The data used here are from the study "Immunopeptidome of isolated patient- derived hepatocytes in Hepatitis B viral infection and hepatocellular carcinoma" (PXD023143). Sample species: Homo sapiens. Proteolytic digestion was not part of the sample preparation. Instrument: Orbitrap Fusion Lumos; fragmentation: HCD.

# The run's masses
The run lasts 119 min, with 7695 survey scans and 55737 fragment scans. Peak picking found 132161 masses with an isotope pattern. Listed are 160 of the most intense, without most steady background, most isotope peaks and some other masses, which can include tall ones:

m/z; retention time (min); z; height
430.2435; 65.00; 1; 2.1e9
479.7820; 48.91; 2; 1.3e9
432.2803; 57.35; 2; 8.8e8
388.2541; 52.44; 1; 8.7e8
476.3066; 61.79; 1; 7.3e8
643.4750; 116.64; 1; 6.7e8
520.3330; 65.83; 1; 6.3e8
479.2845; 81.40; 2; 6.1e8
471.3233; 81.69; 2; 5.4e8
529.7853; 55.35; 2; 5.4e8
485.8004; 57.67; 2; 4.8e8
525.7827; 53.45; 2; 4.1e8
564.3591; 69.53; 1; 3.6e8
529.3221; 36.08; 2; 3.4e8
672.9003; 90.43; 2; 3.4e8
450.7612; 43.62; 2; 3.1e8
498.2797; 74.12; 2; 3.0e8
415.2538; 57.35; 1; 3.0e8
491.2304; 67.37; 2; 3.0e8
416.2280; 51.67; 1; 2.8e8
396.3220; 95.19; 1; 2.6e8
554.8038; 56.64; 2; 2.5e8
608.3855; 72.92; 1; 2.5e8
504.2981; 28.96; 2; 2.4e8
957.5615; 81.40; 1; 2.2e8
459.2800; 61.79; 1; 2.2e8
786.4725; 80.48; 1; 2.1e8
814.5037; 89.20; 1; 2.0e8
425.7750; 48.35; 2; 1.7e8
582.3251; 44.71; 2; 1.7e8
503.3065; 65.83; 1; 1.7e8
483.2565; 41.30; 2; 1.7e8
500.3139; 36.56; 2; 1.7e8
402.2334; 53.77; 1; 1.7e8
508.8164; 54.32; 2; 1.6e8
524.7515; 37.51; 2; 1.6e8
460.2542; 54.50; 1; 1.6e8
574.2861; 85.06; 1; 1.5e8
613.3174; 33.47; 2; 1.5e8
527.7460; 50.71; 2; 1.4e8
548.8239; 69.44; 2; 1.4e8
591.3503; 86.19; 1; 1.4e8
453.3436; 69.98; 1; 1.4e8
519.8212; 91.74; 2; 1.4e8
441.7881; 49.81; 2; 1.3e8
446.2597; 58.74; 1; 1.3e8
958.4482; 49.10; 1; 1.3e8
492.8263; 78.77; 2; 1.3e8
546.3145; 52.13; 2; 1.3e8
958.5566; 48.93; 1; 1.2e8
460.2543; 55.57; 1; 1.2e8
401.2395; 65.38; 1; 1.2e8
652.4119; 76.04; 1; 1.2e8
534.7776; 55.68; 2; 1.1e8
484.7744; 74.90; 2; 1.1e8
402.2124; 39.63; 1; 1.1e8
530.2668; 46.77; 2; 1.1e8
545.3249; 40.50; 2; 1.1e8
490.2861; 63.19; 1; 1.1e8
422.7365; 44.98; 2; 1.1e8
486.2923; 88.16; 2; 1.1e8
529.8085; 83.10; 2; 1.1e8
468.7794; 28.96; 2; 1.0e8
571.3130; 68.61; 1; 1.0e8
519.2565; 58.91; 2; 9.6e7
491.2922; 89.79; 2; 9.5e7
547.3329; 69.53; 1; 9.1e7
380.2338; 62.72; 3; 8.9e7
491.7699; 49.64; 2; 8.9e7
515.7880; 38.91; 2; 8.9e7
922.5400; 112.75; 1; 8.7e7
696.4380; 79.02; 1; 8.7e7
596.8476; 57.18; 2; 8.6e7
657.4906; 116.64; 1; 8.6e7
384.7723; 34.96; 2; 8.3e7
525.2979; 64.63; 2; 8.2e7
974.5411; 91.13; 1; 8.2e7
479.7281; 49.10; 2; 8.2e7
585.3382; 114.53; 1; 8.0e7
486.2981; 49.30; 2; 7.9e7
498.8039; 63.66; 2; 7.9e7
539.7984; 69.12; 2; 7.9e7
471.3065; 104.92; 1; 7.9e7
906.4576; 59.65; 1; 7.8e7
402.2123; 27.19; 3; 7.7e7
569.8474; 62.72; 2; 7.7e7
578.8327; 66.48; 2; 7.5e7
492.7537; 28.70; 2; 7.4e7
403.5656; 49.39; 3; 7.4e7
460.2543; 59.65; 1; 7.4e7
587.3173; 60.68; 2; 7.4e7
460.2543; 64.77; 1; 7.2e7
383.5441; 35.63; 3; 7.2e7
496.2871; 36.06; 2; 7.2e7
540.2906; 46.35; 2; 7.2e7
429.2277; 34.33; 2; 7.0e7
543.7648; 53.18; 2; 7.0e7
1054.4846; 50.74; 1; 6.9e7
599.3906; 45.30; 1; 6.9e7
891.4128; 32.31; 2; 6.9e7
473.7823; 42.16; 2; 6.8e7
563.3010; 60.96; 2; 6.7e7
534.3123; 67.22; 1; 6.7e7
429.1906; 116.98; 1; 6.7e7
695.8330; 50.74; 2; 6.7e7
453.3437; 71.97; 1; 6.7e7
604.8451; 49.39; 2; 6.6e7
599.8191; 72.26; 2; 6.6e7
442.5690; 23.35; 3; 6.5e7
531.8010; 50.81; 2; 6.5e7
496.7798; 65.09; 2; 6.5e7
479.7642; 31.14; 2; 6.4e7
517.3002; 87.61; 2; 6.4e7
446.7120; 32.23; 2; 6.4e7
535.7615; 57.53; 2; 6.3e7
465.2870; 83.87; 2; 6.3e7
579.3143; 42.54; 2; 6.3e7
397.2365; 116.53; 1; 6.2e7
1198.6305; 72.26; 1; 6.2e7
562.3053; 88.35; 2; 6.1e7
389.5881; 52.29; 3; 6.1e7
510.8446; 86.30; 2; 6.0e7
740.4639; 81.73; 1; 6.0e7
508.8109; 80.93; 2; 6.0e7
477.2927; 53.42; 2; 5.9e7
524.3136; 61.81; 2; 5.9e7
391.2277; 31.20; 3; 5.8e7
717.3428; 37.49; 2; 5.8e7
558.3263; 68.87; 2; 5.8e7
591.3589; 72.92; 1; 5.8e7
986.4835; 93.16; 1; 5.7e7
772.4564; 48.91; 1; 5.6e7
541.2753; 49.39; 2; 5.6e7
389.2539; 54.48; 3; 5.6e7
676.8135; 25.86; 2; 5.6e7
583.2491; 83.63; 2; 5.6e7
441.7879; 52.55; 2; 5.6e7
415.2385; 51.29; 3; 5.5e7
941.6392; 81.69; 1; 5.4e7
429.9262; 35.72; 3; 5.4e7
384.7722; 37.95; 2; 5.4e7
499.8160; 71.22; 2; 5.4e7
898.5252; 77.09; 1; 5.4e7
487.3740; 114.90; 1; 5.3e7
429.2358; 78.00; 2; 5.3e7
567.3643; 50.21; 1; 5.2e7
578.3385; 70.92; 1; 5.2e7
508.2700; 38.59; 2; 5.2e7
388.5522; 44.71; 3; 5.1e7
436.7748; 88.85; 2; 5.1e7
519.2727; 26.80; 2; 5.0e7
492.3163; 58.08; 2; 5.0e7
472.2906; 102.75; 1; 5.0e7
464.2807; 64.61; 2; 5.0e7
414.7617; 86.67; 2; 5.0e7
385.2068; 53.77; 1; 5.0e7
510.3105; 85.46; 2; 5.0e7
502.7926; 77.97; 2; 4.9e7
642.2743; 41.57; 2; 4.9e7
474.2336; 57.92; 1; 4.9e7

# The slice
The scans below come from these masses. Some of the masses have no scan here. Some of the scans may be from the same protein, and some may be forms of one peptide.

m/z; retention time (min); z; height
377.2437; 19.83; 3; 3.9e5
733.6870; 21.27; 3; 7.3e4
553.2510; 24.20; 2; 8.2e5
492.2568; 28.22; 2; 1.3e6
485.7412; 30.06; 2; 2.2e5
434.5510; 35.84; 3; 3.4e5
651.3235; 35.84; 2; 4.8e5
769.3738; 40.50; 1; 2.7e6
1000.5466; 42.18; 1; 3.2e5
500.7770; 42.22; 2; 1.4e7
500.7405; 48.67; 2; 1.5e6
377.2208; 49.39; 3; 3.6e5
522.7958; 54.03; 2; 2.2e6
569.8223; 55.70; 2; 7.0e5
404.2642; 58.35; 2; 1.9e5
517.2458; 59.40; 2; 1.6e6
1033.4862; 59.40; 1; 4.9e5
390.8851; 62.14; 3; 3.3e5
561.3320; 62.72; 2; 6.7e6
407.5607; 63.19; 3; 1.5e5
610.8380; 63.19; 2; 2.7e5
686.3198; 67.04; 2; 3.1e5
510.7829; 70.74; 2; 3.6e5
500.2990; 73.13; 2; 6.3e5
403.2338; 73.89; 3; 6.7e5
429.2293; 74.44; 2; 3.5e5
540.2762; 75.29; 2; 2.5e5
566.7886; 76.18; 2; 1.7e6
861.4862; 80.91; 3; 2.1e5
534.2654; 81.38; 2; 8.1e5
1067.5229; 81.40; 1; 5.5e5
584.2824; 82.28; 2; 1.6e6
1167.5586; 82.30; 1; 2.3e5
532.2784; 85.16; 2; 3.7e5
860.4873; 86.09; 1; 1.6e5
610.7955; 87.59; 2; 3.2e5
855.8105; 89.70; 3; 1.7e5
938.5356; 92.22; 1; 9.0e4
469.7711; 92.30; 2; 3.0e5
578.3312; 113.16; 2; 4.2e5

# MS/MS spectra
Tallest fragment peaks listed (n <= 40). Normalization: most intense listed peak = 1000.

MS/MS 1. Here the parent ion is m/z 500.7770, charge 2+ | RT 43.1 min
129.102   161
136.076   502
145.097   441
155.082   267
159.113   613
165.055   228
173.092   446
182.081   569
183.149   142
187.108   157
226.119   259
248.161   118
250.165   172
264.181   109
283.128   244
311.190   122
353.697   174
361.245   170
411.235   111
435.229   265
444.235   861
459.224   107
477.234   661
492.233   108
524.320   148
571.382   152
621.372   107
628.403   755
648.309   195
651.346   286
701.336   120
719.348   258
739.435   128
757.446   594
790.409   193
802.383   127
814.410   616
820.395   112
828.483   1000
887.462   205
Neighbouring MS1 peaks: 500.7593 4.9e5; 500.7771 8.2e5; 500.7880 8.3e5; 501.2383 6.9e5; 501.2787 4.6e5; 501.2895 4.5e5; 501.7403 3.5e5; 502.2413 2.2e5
Likeliest peptide: LPNKAPPTY, 99%
Protein: Cytochrome P450 3A4 (CYP3A4, P08684) (or a close relative)
Explained peaks: 136.076 [Imm-Y] | 182.081 [y1] | 183.149 [a2] | 283.128 [y2] | 311.190 [b6++] | 411.235 [int PNKA] | 435.229 [y8-H2O++] | 444.235 [y8++] | 459.224 [y4-H2O] | 477.234 [y4] | 524.320 [b5] | 621.372 [b6] | 790.409 [y7] | 887.462 [y8]

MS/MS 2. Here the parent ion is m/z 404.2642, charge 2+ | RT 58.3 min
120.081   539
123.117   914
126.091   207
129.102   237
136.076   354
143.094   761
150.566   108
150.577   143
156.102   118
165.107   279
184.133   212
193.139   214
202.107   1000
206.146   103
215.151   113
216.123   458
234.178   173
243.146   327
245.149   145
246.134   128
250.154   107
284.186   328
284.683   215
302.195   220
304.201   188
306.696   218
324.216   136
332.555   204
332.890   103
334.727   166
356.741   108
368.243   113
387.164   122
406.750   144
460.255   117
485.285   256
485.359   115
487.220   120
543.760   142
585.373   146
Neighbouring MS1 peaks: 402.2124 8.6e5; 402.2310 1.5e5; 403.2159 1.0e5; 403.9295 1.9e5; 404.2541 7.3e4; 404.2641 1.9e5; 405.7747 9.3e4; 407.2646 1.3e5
Likeliest peptide: no reliable match

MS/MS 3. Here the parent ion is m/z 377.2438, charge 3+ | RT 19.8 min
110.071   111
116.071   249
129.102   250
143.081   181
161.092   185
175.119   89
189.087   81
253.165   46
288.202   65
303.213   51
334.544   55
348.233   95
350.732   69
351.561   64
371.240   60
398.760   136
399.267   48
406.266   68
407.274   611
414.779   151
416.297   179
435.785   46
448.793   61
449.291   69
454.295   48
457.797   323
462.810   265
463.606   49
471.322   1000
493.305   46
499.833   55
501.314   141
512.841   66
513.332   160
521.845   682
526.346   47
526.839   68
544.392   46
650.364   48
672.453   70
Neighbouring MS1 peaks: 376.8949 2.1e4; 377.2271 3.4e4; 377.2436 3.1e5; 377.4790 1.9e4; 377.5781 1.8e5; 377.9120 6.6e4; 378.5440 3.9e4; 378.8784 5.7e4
Likeliest peptide: STLRQKIRK, 99%
Protein: Eukaryotic translation initiation factor 3 subunit C-like protein (EIF3CL, B5ME19) (or a close relative)
Explained peaks: 129.102 [y1-H2O] | 161.092 [a2] | 189.087 [b2] | 303.213 [y2] | 348.233 [y8+++] | 371.240 [p-H2O+++] | 399.267 [y3-NH3] | 406.266 [y6-NH3++] | 414.779 [y6++] | 416.297 [y3] | 462.810 [y7-NH3++] | 471.322 [y7++] | 512.841 [y8-H2O++] | 513.332 [y8-NH3++] | 521.845 [y8++] | 526.346 [int LRQK] | 544.392 [y4] | 672.453 [y5]

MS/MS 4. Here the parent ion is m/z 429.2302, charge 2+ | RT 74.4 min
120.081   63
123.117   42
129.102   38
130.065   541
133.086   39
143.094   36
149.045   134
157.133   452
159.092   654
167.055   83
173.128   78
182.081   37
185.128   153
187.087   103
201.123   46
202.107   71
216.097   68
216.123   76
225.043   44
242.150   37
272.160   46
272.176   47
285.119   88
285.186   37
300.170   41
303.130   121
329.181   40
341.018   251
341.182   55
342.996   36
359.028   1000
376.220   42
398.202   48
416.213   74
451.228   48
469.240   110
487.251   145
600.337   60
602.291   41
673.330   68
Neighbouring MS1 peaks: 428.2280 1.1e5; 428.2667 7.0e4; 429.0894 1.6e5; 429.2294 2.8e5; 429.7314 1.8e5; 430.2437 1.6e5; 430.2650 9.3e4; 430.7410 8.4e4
Likeliest peptide: unassigned

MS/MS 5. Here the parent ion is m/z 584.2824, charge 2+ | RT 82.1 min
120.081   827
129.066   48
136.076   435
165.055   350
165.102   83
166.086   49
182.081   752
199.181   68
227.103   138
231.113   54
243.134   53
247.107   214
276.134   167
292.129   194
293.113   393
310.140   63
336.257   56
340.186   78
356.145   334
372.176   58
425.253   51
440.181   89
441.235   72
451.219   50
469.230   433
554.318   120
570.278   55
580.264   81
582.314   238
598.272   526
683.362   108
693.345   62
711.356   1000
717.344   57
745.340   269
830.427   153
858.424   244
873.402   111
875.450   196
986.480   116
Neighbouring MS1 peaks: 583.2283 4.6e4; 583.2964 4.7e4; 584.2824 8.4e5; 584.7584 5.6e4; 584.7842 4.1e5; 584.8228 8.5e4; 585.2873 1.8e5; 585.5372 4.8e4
Likeliest peptide: IPEELEFQY, 99%
Protein: Protein zer-1 homolog (ZER1, Q7Z7L7)
Explained peaks: 120.081 [Imm-F] | 136.076 [Imm-Y] | 182.081 [y1] | 227.103 [int PE] | 243.134 [int EL] | 276.134 [int FQ] | 292.129 [y2-H2O] | 293.113 [y2-NH3] | 310.140 [y2] | 340.186 [b3] | 356.145 [int PEE] | 372.176 [int EEL] | 440.181 [y3-NH3] | 441.235 [a4] | 451.219 [b4-H2O] | 469.230 [b4] | 554.318 [a5] | 582.314 [b5] | 598.272 [int PEELE] | 683.362 [a6] | 693.345 [b6-H2O] | 711.356 [b6] | 745.340 [int PEELEF] | 830.427 [a7] | 858.424 [b7] | 986.480 [b8]

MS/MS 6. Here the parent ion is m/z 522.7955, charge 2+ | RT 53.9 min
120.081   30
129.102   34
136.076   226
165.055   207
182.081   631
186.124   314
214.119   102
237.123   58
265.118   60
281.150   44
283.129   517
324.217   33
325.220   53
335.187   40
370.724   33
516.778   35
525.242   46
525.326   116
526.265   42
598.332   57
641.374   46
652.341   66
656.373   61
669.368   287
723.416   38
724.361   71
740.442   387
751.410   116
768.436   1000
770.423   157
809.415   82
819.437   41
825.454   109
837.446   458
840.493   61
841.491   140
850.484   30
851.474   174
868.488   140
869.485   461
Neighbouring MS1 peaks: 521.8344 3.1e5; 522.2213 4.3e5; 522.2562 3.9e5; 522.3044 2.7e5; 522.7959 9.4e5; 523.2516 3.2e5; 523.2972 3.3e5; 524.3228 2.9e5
Likeliest peptide: none found

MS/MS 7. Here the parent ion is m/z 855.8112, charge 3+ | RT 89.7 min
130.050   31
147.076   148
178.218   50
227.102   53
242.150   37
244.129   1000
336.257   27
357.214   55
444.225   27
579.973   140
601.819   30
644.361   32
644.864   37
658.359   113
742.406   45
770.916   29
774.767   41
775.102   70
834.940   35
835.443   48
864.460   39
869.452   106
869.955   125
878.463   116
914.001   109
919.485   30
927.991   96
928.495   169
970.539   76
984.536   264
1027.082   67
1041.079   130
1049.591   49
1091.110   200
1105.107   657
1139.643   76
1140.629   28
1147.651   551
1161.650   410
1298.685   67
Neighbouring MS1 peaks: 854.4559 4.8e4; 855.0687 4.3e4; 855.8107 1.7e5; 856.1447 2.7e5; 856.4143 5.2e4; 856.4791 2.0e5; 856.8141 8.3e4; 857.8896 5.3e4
Likeliest peptide: (pyro)-QLSRSRNITYLPAGQSVLLQLPQ, 99%
Protein: Prohibitin 1 (PHB1, P35232)
Explained peaks: 130.050 [y1-NH3] | 147.076 [y1] | 227.102 [y2-NH3] | 242.150 [int LQ] | 244.129 [y2] | 357.214 [y3] | 601.819 [b10++] | 658.359 [b11++] | 742.406 [b13++] | 770.916 [b14++] | 834.940 [b15++] | 835.443 [b15++ M+1] | 869.452 [b16-H2O++] | 869.955 [b16-NH3++] | 878.463 [b16++] | 919.485 [b17-NH3++] | 927.991 [b17++] | 928.495 [b17++ M+1] | 984.536 [b18++] | 1041.079 [b19++] | 1049.591 [y19++] | 1105.107 [b20++] | 1161.650 [b21++] | 1298.685 [b11-NH3]

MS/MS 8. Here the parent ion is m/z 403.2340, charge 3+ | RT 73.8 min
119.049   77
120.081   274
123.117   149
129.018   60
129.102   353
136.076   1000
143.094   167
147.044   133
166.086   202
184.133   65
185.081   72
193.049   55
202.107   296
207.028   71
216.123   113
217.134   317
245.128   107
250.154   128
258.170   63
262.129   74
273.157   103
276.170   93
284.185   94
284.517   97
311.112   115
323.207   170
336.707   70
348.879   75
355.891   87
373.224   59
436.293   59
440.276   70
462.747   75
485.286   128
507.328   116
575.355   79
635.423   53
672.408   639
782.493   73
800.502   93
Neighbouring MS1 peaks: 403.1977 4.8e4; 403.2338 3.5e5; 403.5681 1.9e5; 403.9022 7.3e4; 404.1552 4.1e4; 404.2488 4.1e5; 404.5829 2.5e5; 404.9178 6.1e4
Likeliest peptide: YPFKPPKIAF, 90%
Protein: Ubiquitin-conjugating enzyme E2 D1 (UBE2D1, P51668)
Explained peaks: 120.081 [Imm-F] | 136.076 [Imm-Y] | 166.086 [y1] | 323.207 [int KPP] | 336.707 [y6++] | 348.879 [y9+++] | 373.224 [int PFK] | 436.293 [int PPKI] | 507.328 [int PPKIA] | 575.355 [y5] | 672.408 [y6] | 800.502 [y7]

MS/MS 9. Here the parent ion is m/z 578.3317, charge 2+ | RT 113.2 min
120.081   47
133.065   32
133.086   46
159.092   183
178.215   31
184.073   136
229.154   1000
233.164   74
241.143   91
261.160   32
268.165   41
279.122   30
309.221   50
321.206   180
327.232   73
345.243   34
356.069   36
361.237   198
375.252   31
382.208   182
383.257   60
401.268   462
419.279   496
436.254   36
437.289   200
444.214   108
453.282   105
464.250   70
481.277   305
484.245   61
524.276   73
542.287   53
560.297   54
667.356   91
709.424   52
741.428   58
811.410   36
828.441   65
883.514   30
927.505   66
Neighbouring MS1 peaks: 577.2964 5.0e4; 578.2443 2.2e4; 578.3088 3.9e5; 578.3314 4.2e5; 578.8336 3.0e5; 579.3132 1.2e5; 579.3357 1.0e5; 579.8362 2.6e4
Likeliest peptide: FLWPGLNVPL, 90%
Protein: Small ribosomal subunit protein uS5m (MRPS5, P82675)
Explained peaks: 120.081 [Imm-F] | 159.092 [Imm-W] | 229.154 [y2] | 233.164 [a2] | 261.160 [b2] | 268.165 [int PGL] | 382.208 [int PGLN] | 481.277 [int PGLNV] | 709.424 [y7] | 811.410 [b7-NH3] | 828.441 [b7] | 927.505 [b8]

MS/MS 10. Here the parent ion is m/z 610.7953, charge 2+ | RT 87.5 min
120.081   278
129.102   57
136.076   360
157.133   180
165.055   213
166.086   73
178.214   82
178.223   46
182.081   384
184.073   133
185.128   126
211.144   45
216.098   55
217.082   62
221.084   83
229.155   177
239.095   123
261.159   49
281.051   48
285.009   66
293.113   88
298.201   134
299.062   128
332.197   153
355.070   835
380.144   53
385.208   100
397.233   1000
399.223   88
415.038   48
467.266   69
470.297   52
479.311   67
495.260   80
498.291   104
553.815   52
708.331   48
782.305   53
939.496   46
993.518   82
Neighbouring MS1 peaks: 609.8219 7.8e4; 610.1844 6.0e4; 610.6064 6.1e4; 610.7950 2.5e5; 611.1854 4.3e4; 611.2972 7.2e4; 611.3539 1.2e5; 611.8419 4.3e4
Likeliest peptide: ALFYLTNSEY, 90%
Protein: Protein zer-1 homolog (ZER1, Q7Z7L7)
Explained peaks: 120.081 [Imm-F] | 136.076 [Imm-Y] | 157.133 [a2] | 182.081 [y1] | 185.128 [b2] | 293.113 [y2-H2O] | 332.197 [b3] | 380.144 [y3-H2O] | 467.266 [a4] | 495.260 [b4] | 708.331 [y6-H2O]

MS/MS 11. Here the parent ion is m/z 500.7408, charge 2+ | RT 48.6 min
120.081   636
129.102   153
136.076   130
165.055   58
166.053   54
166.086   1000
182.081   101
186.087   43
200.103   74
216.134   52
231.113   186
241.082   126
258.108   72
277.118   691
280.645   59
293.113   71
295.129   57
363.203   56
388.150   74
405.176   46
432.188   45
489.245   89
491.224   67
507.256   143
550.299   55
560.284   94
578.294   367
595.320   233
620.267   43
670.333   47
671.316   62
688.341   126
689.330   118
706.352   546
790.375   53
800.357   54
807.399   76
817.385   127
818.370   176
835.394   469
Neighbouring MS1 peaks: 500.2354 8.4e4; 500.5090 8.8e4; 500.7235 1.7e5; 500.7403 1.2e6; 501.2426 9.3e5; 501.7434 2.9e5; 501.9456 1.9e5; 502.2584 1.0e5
Likeliest peptide: KSFGSAQEF, 99%
Protein: Coatomer subunit beta' (COPB2, P35606)
Explained peaks: 120.081 [Imm-F] | 166.086 [y1] | 200.103 [int AQ] | 216.134 [b2] | 258.108 [int QE] | 277.118 [y2-H2O] | 280.645 [b6-H2O++] | 295.129 [y2] | 363.203 [b3] | 405.176 [y3-H2O] | 489.245 [b5-H2O] | 507.256 [b5] | 550.299 [a6] | 560.284 [b6-H2O] | 578.294 [b6] | 620.267 [y6-H2O] | 688.341 [b7-H2O] | 689.330 [b7-NH3] | 706.352 [b7] | 807.399 [a8] | 817.385 [b8-H2O] | 818.370 [b8-NH3] | 835.394 [b8]

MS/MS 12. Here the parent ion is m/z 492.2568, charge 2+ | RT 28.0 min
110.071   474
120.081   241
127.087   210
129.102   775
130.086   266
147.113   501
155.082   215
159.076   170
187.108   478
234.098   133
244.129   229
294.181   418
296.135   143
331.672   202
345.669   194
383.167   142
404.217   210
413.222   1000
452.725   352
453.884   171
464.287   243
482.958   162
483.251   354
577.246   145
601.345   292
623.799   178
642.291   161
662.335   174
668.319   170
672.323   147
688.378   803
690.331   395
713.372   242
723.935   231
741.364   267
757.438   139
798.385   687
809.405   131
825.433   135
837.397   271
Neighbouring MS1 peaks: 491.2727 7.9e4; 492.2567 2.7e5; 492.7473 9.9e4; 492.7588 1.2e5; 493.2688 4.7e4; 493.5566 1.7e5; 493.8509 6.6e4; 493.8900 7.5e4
Likeliest peptide: GTHSHGLFK, 99%
Protein: Cytochrome P450 3A4 (CYP3A4, P08684)
Explained peaks: 110.071 [Imm-H] | 120.081 [Imm-F] | 129.102 [y1-H2O] | 130.086 [y1-NH3] | 147.113 [y1] | 159.076 [b2] | 294.181 [y2] | 296.135 [b3] | 345.669 [b7++] | 383.167 [b4] | 404.217 [y7-H2O++] | 413.222 [y7++] | 464.287 [y4] | 483.251 [p-H2O++] | 577.246 [b6] | 601.345 [y5] | 662.335 [a7] | 672.323 [b7-H2O] | 688.378 [y6] | 690.331 [b7] | 809.405 [a8] | 825.433 [y7] | 837.397 [b8]

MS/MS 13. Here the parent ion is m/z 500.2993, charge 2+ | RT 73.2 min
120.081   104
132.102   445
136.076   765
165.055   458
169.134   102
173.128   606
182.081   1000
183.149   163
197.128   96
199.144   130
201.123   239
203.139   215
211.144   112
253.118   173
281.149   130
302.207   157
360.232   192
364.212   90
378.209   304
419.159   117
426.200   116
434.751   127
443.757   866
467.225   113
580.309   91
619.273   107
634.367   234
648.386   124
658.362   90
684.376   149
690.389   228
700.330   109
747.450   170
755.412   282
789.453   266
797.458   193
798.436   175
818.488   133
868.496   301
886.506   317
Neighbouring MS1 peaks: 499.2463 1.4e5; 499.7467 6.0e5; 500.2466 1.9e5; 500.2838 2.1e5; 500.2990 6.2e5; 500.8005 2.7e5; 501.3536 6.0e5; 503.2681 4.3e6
Likeliest peptide: LPVKVMEAL, 75% / LPDMVKIAL, 20%
The fragments do not clearly separate these candidates.
Protein: Nuclear pore complex protein Nup133 (NUP133, Q8WUM0), if the peptide is right
Explained peaks (first sequence): 132.102 [y1] | 183.149 [a2] | 203.139 [y2] | 211.144 [b2] | 434.751 [b8++] | 443.757 [y8++] | 684.376 [int PVKVME] | 690.389 [y6] | 789.453 [y7] | 797.458 [b7] | 868.496 [b8] | 886.506 [y8]

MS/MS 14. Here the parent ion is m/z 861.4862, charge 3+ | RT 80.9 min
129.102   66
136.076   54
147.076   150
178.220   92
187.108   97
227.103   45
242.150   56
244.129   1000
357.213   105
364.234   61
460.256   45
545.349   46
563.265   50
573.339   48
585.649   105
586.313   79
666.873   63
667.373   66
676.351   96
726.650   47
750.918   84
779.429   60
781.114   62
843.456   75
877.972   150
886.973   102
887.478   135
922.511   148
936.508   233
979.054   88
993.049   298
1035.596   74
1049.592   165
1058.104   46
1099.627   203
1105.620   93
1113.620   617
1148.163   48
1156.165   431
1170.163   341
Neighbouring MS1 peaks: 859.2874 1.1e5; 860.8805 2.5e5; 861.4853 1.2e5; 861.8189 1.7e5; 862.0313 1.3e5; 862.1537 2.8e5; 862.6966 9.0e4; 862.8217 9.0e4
Against scan 7, this peptide measures about 17.03 Da heavier. Recurring here: scan 7's y1, y2 and y3. Moved by the same mass, divided by the ion's charge: scan 7's b11++ to 666.873, b13++ to 750.918, b14++ to 779.429, b15++ to 843.456, b16++ to 886.973.
Likeliest peptide: QLSRSRNITYLPAGQSVLLQLPQ, 98%
Protein: Prohibitin 1 (PHB1, P35232)
Explained peaks: 136.076 [Imm-Y] | 147.076 [y1] | 187.108 [int SV] | 227.103 [y2-NH3] | 242.150 [b2] | 244.129 [y2] | 357.213 [y3] | 666.873 [b11++] | 667.373 [b11++ M+1] | 750.918 [b13++] | 779.429 [b14++] | 843.456 [b15++] | 877.972 [b16-H2O++] | 886.973 [b16++] | 887.478 [b16++ M+1] | 936.508 [b17++] | 993.049 [b18++] | 1049.592 [b19++] | 1113.620 [b20++] | 1170.163 [b21++]

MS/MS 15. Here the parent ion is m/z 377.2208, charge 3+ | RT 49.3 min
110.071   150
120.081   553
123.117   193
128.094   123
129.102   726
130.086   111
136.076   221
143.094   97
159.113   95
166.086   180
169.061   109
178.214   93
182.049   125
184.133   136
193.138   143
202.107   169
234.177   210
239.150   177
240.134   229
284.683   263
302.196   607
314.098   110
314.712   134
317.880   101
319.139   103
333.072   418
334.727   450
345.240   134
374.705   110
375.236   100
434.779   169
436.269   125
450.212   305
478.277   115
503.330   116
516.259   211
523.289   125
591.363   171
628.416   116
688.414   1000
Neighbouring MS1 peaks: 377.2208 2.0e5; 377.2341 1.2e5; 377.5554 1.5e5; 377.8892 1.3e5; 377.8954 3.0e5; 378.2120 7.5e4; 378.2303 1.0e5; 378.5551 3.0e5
Likeliest peptide: GQQKPLRVGF, 90%
Protein: Serine/threonine-protein kinase SIK1 (SIK1, P57059)
Explained peaks: 120.081 [Imm-F] | 166.086 [y1] | 169.061 [b2-NH3] | 478.277 [y4] | 591.363 [y5] | 688.414 [y6]

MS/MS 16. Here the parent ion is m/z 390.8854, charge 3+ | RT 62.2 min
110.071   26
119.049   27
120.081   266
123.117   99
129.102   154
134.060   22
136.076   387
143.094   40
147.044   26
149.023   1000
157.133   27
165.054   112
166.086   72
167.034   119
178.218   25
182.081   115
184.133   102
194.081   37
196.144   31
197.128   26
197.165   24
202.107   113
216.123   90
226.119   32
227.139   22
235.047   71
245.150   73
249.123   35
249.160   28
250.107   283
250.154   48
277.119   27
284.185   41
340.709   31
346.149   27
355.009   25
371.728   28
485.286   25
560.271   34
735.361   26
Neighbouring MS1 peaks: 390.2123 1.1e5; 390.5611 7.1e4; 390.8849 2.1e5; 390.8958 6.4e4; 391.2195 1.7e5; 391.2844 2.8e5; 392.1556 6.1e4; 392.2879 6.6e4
Likeliest peptide: KIKLEFETY, 60%
Protein: DNA repair protein complementing XP-C cells (XPC, Q01831), if the peptide is right
Explained peaks: 120.081 [Imm-F] | 136.076 [Imm-Y] | 182.081 [y1] | 371.728 [b6-NH3++]

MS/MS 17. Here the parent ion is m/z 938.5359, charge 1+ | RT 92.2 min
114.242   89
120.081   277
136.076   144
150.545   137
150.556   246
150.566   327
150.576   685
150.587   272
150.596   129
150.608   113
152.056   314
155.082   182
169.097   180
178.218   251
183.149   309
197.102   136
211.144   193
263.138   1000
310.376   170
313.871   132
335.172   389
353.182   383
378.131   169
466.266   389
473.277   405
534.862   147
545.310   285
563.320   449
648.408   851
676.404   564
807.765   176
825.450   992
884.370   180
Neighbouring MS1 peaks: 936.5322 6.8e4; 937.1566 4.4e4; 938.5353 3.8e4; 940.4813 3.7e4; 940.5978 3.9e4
Likeliest peptide: IPGPTPLPF, 90% / ASPPLPLPF, 10%
The fragments do not clearly separate these candidates.
Protein: Cytochrome P450 3A4 (CYP3A4, P08684) (or a close relative)
Explained peaks (first sequence): 120.081 [Imm-F] | 155.082 [int PG] | 183.149 [a2] | 211.144 [b2] | 263.138 [y2] | 353.182 [int PGPT] | 466.266 [b5] | 473.277 [y4] | 545.310 [b6-H2O] | 563.320 [b6] | 648.408 [a7] | 676.404 [b7] | 825.450 [y8]

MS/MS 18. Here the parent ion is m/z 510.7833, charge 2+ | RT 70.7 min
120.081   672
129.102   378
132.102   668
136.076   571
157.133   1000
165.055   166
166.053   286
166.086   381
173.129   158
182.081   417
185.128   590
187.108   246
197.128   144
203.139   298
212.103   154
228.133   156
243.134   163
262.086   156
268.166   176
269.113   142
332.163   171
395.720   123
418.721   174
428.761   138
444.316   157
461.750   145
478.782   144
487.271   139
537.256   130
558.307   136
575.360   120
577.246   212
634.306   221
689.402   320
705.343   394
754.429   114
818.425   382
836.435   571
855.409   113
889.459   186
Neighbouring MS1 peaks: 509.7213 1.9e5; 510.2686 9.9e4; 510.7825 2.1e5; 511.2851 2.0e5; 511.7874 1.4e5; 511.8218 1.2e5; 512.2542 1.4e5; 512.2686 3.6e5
Likeliest peptide: ALM(ox)NMKLAL, 99%
Protein: Cytochrome P450 3A4 (CYP3A4, P08684) (or a close relative)
Explained peaks: 132.102 [y1] | 157.133 [a2] | 185.128 [b2] | 203.139 [y2] | 262.086 [int M(ox)N] | 268.166 [b3-CH4SO] | 332.163 [b3] | 418.721 [y7++] | 444.316 [y4] | 478.782 [p-CH4SO++] | 487.271 [int NMKL] | 575.360 [y5] | 577.246 [b5] | 689.402 [y6] | 705.343 [b6] | 754.429 [b7-CH4SO] | 818.425 [b7] | 836.435 [y7] | 889.459 [b8]

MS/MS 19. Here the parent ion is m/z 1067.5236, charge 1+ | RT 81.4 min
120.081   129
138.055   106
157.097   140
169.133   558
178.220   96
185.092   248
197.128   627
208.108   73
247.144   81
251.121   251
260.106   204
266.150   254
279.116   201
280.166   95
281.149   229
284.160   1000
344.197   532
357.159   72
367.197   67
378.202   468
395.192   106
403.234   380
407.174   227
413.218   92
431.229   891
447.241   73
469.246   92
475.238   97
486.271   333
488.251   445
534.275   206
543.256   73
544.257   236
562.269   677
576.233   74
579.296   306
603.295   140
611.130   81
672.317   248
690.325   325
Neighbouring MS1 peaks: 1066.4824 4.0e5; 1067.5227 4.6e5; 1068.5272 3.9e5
Likeliest peptide: SPVFMQPVY, 99%
Protein: La-related protein 4 (LARP4, Q71RC2)
Explained peaks: 120.081 [Imm-F] | 157.097 [a2] | 169.133 [int PV-CO] | 185.092 [b2] | 197.128 [int PV] | 247.144 [int VF] | 251.121 [int FM-CO] | 260.106 [int MQ] | 279.116 [int FM] | 281.149 [y2] | 284.160 [b3] | 344.197 [int PVF] | 357.159 [int MQP] | 378.202 [y3] | 403.234 [a4] | 407.174 [int FMQ] | 413.218 [b4-H2O] | 431.229 [b4] | 475.238 [int PVFM] | 488.251 [y4-H2O] | 534.275 [a5] | 544.257 [b5-H2O] | 562.269 [b5] | 603.295 [int PVFMQ] | 672.317 [b6-H2O] | 690.325 [b6]

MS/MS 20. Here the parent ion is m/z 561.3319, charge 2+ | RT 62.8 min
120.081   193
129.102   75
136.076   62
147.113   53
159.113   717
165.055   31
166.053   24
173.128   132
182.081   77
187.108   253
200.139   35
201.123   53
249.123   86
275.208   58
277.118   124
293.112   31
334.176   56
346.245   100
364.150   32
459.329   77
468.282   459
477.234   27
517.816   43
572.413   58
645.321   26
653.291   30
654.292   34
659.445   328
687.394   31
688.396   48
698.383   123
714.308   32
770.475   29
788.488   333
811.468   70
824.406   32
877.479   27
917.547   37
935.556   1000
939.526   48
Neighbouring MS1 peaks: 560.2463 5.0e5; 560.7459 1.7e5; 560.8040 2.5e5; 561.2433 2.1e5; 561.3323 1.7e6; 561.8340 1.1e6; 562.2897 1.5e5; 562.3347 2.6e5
Likeliest peptide: SVFESLIAKK, 99%
Protein: 1-phosphatidylinositol 3-phosphate 5-kinase (PIKFYVE, Q9Y2I7)
Explained peaks: 120.081 [Imm-F] | 129.102 [y1-H2O] | 147.113 [y1] | 159.113 [a2] | 173.128 [int SL-CO] | 187.108 [b2] | 200.139 [int AK] | 201.123 [int SL] | 249.123 [int FE-CO] | 275.208 [y2] | 277.118 [int FE] | 334.176 [b3] | 346.245 [y3] | 364.150 [int FES] | 459.329 [y4] | 468.282 [y8++] | 477.234 [int FESL] | 517.816 [y9++] | 572.413 [y5] | 645.321 [b6-H2O] | 659.445 [y6] | 770.475 [y7-H2O] | 788.488 [y7] | 917.547 [y8-H2O] | 935.556 [y8]

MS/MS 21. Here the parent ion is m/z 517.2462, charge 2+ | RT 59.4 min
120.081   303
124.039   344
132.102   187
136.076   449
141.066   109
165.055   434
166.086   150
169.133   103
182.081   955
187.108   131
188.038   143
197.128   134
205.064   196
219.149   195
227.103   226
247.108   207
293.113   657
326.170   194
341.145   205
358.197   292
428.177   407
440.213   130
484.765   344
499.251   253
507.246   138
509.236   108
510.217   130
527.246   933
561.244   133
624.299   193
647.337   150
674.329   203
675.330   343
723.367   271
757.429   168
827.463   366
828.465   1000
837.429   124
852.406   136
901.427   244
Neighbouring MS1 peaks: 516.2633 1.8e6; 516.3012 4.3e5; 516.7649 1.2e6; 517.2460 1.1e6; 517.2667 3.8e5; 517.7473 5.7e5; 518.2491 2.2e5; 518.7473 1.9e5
Likeliest peptide: SPDQVPVEY, 98%
Protein: SEC14-like protein 2 (SEC14L2, O76054)
Explained peaks: 136.076 [Imm-Y] | 182.081 [y1] | 293.113 [y2-H2O] | 326.170 [int PVE] | 341.145 [int PDQ] | 428.177 [b4] | 440.213 [int PDQV] | 499.251 [a5] | 507.246 [y4] | 509.236 [b5-H2O] | 510.217 [b5-NH3] | 527.246 [b5] | 624.299 [b6] | 723.367 [b7] | 852.406 [b8]
Looks chimeric with: GM(ox)AERIPEL/2 at m/z 516.26, with 132.102 [y1] | 205.064 [b2] | 358.197 [y3] | 561.244 [b5] | 674.329 [b6] | 827.463 [y7]

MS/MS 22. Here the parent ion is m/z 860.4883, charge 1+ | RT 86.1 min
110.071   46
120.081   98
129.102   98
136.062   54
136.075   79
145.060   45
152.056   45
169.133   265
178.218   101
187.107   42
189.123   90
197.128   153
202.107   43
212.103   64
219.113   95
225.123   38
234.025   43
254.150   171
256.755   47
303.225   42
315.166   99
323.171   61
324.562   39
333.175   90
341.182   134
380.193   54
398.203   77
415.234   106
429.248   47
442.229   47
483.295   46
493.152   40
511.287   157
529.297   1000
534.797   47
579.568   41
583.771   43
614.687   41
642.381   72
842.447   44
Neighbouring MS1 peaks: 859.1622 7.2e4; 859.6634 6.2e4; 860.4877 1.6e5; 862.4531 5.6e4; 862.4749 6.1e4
Likeliest peptide: FAIPVGSGL, 99%
Protein: Protein spinster homolog 1 (SPNS1, Q9H2V7)
Explained peaks: 120.081 [Imm-F] | 145.060 [int GS] | 169.133 [int PV-CO] | 189.123 [y2] | 197.128 [int PV] | 219.113 [b2] | 254.150 [int PVG] | 315.166 [y4-H2O] | 333.175 [y4] | 341.182 [int PVGS] | 398.203 [int PVGSG] | 429.248 [b4] | 511.287 [y6-H2O] | 529.297 [y6] | 642.381 [y7]

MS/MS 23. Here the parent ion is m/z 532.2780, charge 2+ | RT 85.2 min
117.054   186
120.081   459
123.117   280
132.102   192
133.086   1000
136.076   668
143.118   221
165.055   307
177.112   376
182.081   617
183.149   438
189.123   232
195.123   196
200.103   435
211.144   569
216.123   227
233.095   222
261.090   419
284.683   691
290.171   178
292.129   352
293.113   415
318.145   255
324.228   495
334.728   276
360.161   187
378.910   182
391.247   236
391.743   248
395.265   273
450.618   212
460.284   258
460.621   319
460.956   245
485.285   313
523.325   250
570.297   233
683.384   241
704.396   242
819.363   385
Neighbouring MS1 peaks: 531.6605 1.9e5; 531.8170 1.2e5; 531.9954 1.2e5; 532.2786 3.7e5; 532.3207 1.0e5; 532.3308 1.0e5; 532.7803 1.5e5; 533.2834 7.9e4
Likeliest peptide: EMVPIIAQY, 98%
Protein: Cytochrome P450 3A4 (CYP3A4, P08684) (or a close relative)
Explained peaks: 136.076 [Imm-Y] | 182.081 [y1] | 233.095 [a2] | 261.090 [b2] | 292.129 [y2-H2O] | 293.113 [y2-NH3] | 324.228 [int PII] | 360.161 [b3] | 395.265 [int PIIA] | 523.325 [int PIIAQ] | 570.297 [b5] | 683.384 [b6] | 704.396 [y6]

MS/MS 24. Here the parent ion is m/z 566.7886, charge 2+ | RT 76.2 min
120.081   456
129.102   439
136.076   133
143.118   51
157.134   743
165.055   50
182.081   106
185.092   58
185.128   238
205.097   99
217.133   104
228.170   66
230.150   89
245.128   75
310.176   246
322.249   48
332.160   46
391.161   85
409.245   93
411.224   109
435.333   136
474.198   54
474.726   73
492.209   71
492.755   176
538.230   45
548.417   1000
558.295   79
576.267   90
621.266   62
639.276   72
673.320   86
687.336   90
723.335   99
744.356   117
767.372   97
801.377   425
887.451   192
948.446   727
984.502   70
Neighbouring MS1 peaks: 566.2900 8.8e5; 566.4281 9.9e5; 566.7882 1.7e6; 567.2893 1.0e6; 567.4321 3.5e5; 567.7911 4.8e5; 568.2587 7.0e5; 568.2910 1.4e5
Likeliest peptide: AIFGADFTKY, 99%
Protein: GTPase IMAP family member 8 (GIMAP8, Q8ND71)
Explained peaks: 120.081 [Imm-F] | 136.076 [Imm-Y] | 157.134 [a2] | 182.081 [y1] | 185.128 [b2] | 205.097 [int FG] | 230.150 [int TK] | 310.176 [y2] | 391.161 [int FGAD] | 411.224 [y3] | 474.726 [y8++] | 558.295 [y4] | 673.320 [y5] | 744.356 [y6] | 801.377 [y7] | 948.446 [y8]
Looks chimeric with: FPSIYDVKY/2 at m/z 566.29, with 245.128 [b2] | 332.160 [b3] | 409.245 [y3] | 687.336 [y5] | 723.335 [b6] | 887.451 [y7] | 984.502 [y8]

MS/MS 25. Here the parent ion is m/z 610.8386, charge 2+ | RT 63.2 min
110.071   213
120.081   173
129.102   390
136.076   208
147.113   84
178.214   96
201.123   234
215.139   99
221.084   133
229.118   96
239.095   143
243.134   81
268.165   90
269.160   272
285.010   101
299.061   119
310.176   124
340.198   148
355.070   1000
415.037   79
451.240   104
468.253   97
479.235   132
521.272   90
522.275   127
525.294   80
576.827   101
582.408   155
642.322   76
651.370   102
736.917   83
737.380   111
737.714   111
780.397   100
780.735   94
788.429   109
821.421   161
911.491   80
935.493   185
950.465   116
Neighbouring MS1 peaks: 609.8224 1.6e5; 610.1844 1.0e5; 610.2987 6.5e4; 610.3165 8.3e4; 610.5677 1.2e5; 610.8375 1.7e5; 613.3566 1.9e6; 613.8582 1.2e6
Likeliest peptide: ATIFHELVYK, 99%
Protein: Serine/threonine-protein kinase TBK1 (TBK1, Q9UHD2)
Explained peaks: 110.071 [Imm-H] | 120.081 [Imm-F] | 129.102 [y1-H2O] | 136.076 [Imm-Y] | 147.113 [y1] | 268.165 [b3-H2O] | 310.176 [y2] | 468.253 [y7++] | 651.370 [y5] | 788.429 [y6] | 911.491 [b8] | 935.493 [y7]

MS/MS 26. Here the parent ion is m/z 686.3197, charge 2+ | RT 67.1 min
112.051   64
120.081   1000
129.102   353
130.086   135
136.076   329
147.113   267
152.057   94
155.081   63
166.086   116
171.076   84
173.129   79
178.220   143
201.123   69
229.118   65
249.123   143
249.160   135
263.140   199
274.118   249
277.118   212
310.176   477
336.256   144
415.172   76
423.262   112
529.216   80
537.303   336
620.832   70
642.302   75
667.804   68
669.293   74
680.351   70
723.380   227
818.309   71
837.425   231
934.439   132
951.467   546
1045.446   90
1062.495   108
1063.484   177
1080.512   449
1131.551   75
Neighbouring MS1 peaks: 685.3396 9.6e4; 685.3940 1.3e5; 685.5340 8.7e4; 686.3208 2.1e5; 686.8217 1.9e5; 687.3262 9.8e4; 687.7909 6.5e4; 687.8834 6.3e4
Likeliest peptide: GSFENNWNIYK, 99%
Protein: ATP-dependent 6-phosphofructokinase, liver type (PFKL, P17858)
Explained peaks: 120.081 [Imm-F] | 129.102 [y1-H2O] | 130.086 [y1-NH3] | 136.076 [Imm-Y] | 147.113 [y1] | 249.123 [int FE-CO] | 274.118 [b3-H2O] | 277.118 [int FE] | 310.176 [y2] | 415.172 [int NNW] | 423.262 [y3] | 529.216 [int NNWN] | 537.303 [y4] | 723.380 [y5] | 818.309 [b7-NH3] | 837.425 [y6] | 934.439 [y7-NH3] | 951.467 [y7] | 1045.446 [b9-NH3] | 1062.495 [y8-H2O] | 1063.484 [y8-NH3] | 1080.512 [y8]

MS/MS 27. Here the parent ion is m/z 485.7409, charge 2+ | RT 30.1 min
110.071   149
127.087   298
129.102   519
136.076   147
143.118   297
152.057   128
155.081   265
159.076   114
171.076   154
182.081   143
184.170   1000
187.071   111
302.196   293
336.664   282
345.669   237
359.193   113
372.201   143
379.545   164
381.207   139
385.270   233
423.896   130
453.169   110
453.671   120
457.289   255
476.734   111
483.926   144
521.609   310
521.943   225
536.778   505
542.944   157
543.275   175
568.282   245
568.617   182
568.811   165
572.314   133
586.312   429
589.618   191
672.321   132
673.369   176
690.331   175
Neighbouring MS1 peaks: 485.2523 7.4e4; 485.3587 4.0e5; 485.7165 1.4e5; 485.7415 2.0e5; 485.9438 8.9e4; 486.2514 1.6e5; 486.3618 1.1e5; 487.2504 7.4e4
Likeliest peptide: GISHGHTVY, 90%
Protein: ATP-dependent 6-phosphofructokinase, liver type (PFKL, P17858)
Explained peaks: 110.071 [Imm-H] | 136.076 [Imm-Y] | 143.118 [a2] | 182.081 [y1] | 336.664 [b7-H2O++] | 345.669 [b7++] | 476.734 [p-H2O++] | 672.321 [b7-H2O] | 690.331 [b7]

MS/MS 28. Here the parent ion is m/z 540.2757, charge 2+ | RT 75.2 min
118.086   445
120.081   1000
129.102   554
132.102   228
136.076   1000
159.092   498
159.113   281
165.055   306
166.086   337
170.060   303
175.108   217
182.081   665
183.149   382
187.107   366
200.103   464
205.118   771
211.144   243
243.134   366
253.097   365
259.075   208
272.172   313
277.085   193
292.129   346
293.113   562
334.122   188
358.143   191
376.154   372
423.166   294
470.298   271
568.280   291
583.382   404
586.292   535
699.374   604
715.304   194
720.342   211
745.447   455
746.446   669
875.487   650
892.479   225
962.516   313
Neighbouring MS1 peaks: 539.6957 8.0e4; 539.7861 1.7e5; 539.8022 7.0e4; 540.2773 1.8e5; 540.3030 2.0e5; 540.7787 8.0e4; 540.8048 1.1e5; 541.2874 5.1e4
Relative to scan 23, the neutral mass is about 16.00 Da heavier. Recurring here: that scan's y1. Shifted by that mass: scan 23's b2 to 277.085, b3 to 376.154, b5 to 586.292, b6 to 699.374.
Likeliest peptide: EM(ox)VPIIAQY, 99%
Protein: Cytochrome P450 3A4 (CYP3A4, P08684) (or a close relative)
Explained peaks: 136.076 [Imm-Y] | 182.081 [y1] | 259.075 [b2-H2O] | 277.085 [b2] | 292.129 [y2-H2O] | 293.113 [y2-NH3] | 358.143 [b3-H2O] | 376.154 [b3] | 568.280 [b5-H2O] | 586.292 [b5] | 699.374 [b6]

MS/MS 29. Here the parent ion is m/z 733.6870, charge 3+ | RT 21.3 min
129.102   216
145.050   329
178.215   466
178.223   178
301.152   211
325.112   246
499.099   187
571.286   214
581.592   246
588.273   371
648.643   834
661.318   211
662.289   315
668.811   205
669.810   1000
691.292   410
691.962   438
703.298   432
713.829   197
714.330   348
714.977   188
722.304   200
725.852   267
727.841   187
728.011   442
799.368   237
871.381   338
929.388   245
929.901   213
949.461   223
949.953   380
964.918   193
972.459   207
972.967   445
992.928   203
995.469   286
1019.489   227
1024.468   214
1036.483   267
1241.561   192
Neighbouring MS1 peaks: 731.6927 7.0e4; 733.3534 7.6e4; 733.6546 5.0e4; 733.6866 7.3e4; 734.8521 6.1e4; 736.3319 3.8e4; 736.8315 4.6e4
Likeliest peptide: unassigned

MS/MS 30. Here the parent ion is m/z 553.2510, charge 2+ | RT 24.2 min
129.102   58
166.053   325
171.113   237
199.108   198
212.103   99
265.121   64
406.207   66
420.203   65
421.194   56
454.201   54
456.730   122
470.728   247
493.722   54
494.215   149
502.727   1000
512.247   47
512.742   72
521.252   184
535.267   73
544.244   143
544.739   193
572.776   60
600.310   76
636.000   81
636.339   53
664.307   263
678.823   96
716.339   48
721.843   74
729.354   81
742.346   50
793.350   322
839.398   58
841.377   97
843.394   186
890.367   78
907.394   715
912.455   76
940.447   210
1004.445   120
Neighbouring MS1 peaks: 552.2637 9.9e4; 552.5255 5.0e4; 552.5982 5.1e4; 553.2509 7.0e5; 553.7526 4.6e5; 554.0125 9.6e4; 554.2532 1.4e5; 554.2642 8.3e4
Likeliest peptide: TPNEERNVM(ox), 99%
Protein: Coatomer subunit beta' (COPB2, P35606)
Explained peaks: 166.053 [y1] | 171.113 [a2] | 199.108 [b2] | 212.103 [int PN] | 265.121 [y2] | 421.194 [b7++] | 454.201 [y7++] | 470.728 [b8++] | 493.722 [y8-H2O++] | 494.215 [y8-NH3++] | 502.727 [y8++] | 521.252 [p-CH4SO++] | 535.267 [y4] | 544.244 [p-H2O++] | 544.739 [p-NH3++] | 600.310 [y5-CH4SO] | 664.307 [y5] | 729.354 [y6-CH4SO] | 793.350 [y6] | 841.377 [b7] | 843.394 [y7-CH4SO] | 890.367 [y7-NH3] | 907.394 [y7] | 912.455 [a8] | 940.447 [b8] | 1004.445 [y8]

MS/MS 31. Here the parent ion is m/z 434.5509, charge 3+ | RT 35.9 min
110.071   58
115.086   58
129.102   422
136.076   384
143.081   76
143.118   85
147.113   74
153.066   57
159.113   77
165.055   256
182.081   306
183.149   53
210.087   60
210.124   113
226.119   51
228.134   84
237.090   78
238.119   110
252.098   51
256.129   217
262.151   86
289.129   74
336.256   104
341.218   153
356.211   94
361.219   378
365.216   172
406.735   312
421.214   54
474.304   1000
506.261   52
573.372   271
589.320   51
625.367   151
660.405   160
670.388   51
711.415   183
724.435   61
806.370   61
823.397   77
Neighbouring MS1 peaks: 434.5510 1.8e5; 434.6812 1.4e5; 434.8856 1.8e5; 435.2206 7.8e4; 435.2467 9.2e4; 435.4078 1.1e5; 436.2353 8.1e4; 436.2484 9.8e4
Likeliest peptide: KVYDDGQKSVY, 90%
Protein: Palmdelphin (PALMD, Q9NP74)
Explained peaks: 136.076 [Imm-Y] | 182.081 [y1] | 506.261 [b4] | 806.370 [b7]

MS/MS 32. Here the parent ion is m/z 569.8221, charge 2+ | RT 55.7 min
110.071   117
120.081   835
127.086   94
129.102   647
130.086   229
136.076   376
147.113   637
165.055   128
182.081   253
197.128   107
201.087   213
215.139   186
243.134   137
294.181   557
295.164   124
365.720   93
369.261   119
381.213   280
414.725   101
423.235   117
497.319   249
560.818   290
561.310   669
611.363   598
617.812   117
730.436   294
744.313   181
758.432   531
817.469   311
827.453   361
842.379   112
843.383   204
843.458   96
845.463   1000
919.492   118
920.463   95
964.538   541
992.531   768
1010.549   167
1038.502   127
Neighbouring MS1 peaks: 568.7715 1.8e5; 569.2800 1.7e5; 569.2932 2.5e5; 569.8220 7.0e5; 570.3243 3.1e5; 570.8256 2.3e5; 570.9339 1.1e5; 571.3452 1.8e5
Likeliest peptide: RVLQNFSFK, 99%
Protein: Cytochrome P450 3A4 (CYP3A4, P08684) (or a close relative)
Explained peaks: 120.081 [Imm-F] | 129.102 [y1-H2O] | 130.086 [y1-NH3] | 147.113 [y1] | 294.181 [y2] | 369.261 [b3] | 381.213 [y3] | 414.725 [b7-NH3++] | 423.235 [b7++] | 497.319 [b4] | 560.818 [p-H2O++] | 561.310 [p-NH3++] | 611.363 [b5] | 730.436 [a6] | 758.432 [b6] | 817.469 [a7] | 827.453 [b7-H2O] | 845.463 [b7] | 964.538 [a8] | 992.531 [b8]

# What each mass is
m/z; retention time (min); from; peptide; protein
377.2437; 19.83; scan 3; STLRQKIRK; EIF3CL (or a close relative)
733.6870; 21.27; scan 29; not assigned; -
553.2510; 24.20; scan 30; TPNEERNVM(ox); COPB2
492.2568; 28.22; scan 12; GTHSHGLFK; CYP3A4
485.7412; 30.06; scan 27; GISHGHTVY; PFKL
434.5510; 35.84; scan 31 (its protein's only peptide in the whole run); KVYDDGQKSVY; PALMD (rests on one peptide)
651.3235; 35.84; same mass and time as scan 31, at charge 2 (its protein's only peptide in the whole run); KVYDDGQKSVY; PALMD (rests on one peptide)
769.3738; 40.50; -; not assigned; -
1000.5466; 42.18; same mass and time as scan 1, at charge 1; LPNKAPPTY; CYP3A4 (or a close relative)
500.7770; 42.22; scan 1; LPNKAPPTY; CYP3A4 (or a close relative)
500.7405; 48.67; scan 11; KSFGSAQEF; COPB2
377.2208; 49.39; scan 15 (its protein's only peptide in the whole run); GQQKPLRVGF; SIK1 (rests on one peptide)
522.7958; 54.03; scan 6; not assigned; -
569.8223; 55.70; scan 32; RVLQNFSFK; CYP3A4 (or a close relative)
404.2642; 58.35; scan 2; not assigned; -
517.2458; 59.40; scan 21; SPDQVPVEY; SEC14L2
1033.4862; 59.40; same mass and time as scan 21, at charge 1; SPDQVPVEY; SEC14L2
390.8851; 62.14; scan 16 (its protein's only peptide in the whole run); KIKLEFETY (uncertain); XPC, if the peptide is right (rests on one peptide)
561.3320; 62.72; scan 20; SVFESLIAKK; PIKFYVE
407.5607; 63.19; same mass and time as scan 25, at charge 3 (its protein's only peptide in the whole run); ATIFHELVYK; TBK1 (rests on one peptide)
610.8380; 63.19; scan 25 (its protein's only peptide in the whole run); ATIFHELVYK; TBK1 (rests on one peptide)
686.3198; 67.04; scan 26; GSFENNWNIYK; PFKL
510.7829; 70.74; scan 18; ALM(ox)NMKLAL; CYP3A4 (or a close relative)
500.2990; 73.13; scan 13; LPVKVMEAL (uncertain); NUP133, if the peptide is right
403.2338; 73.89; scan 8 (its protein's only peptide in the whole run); YPFKPPKIAF; UBE2D1 (rests on one peptide)
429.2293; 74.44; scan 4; not assigned; -
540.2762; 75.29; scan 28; EM(ox)VPIIAQY; CYP3A4 (or a close relative)
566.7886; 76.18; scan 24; AIFGADFTKY; GIMAP8
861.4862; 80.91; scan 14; QLSRSRNITYLPAGQSVLLQLPQ; PHB1
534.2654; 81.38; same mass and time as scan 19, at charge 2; SPVFMQPVY; LARP4
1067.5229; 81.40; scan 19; SPVFMQPVY; LARP4
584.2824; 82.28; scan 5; IPEELEFQY; ZER1
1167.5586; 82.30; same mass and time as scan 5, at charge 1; IPEELEFQY; ZER1
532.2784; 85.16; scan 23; EMVPIIAQY; CYP3A4 (or a close relative)
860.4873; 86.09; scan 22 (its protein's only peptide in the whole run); FAIPVGSGL; SPNS1 (rests on one peptide)
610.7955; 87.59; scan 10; ALFYLTNSEY; ZER1
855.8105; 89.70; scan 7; (pyro)-QLSRSRNITYLPAGQSVLLQLPQ; PHB1
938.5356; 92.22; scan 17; IPGPTPLPF; CYP3A4 (or a close relative)
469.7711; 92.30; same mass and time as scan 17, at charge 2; IPGPTPLPF; CYP3A4 (or a close relative)
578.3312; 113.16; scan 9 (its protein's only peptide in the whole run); FLWPGLNVPL; MRPS5 (rests on one peptide)

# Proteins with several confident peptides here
- Scans 1, 12, 17, 18, 23, 28 and 32: 6 peptides of Cytochrome P450 3A4 (CYP3A4, P08684). These scans cover residues 26-34, 38-46, 144-152, 339-347, 448-456 and 458-466 of its 503 residues. 5 of the peptides could also come from a close relative.
- Scans 5 and 10: 2 peptides of Protein zer-1 homolog (ZER1, Q7Z7L7). These scans cover residues 417-426 and 467-475 of its 766 residues.
- Scans 11 and 30: 2 peptides of Coatomer subunit beta' (COPB2, P35606). These scans cover residues 386-394 and 828-836 of its 906 residues.
- Scans 26 and 27: 2 peptides of ATP-dependent 6-phosphofructokinase, liver type (PFKL, P17858). These scans cover residues 376-386 and 425-433 of its 780 residues.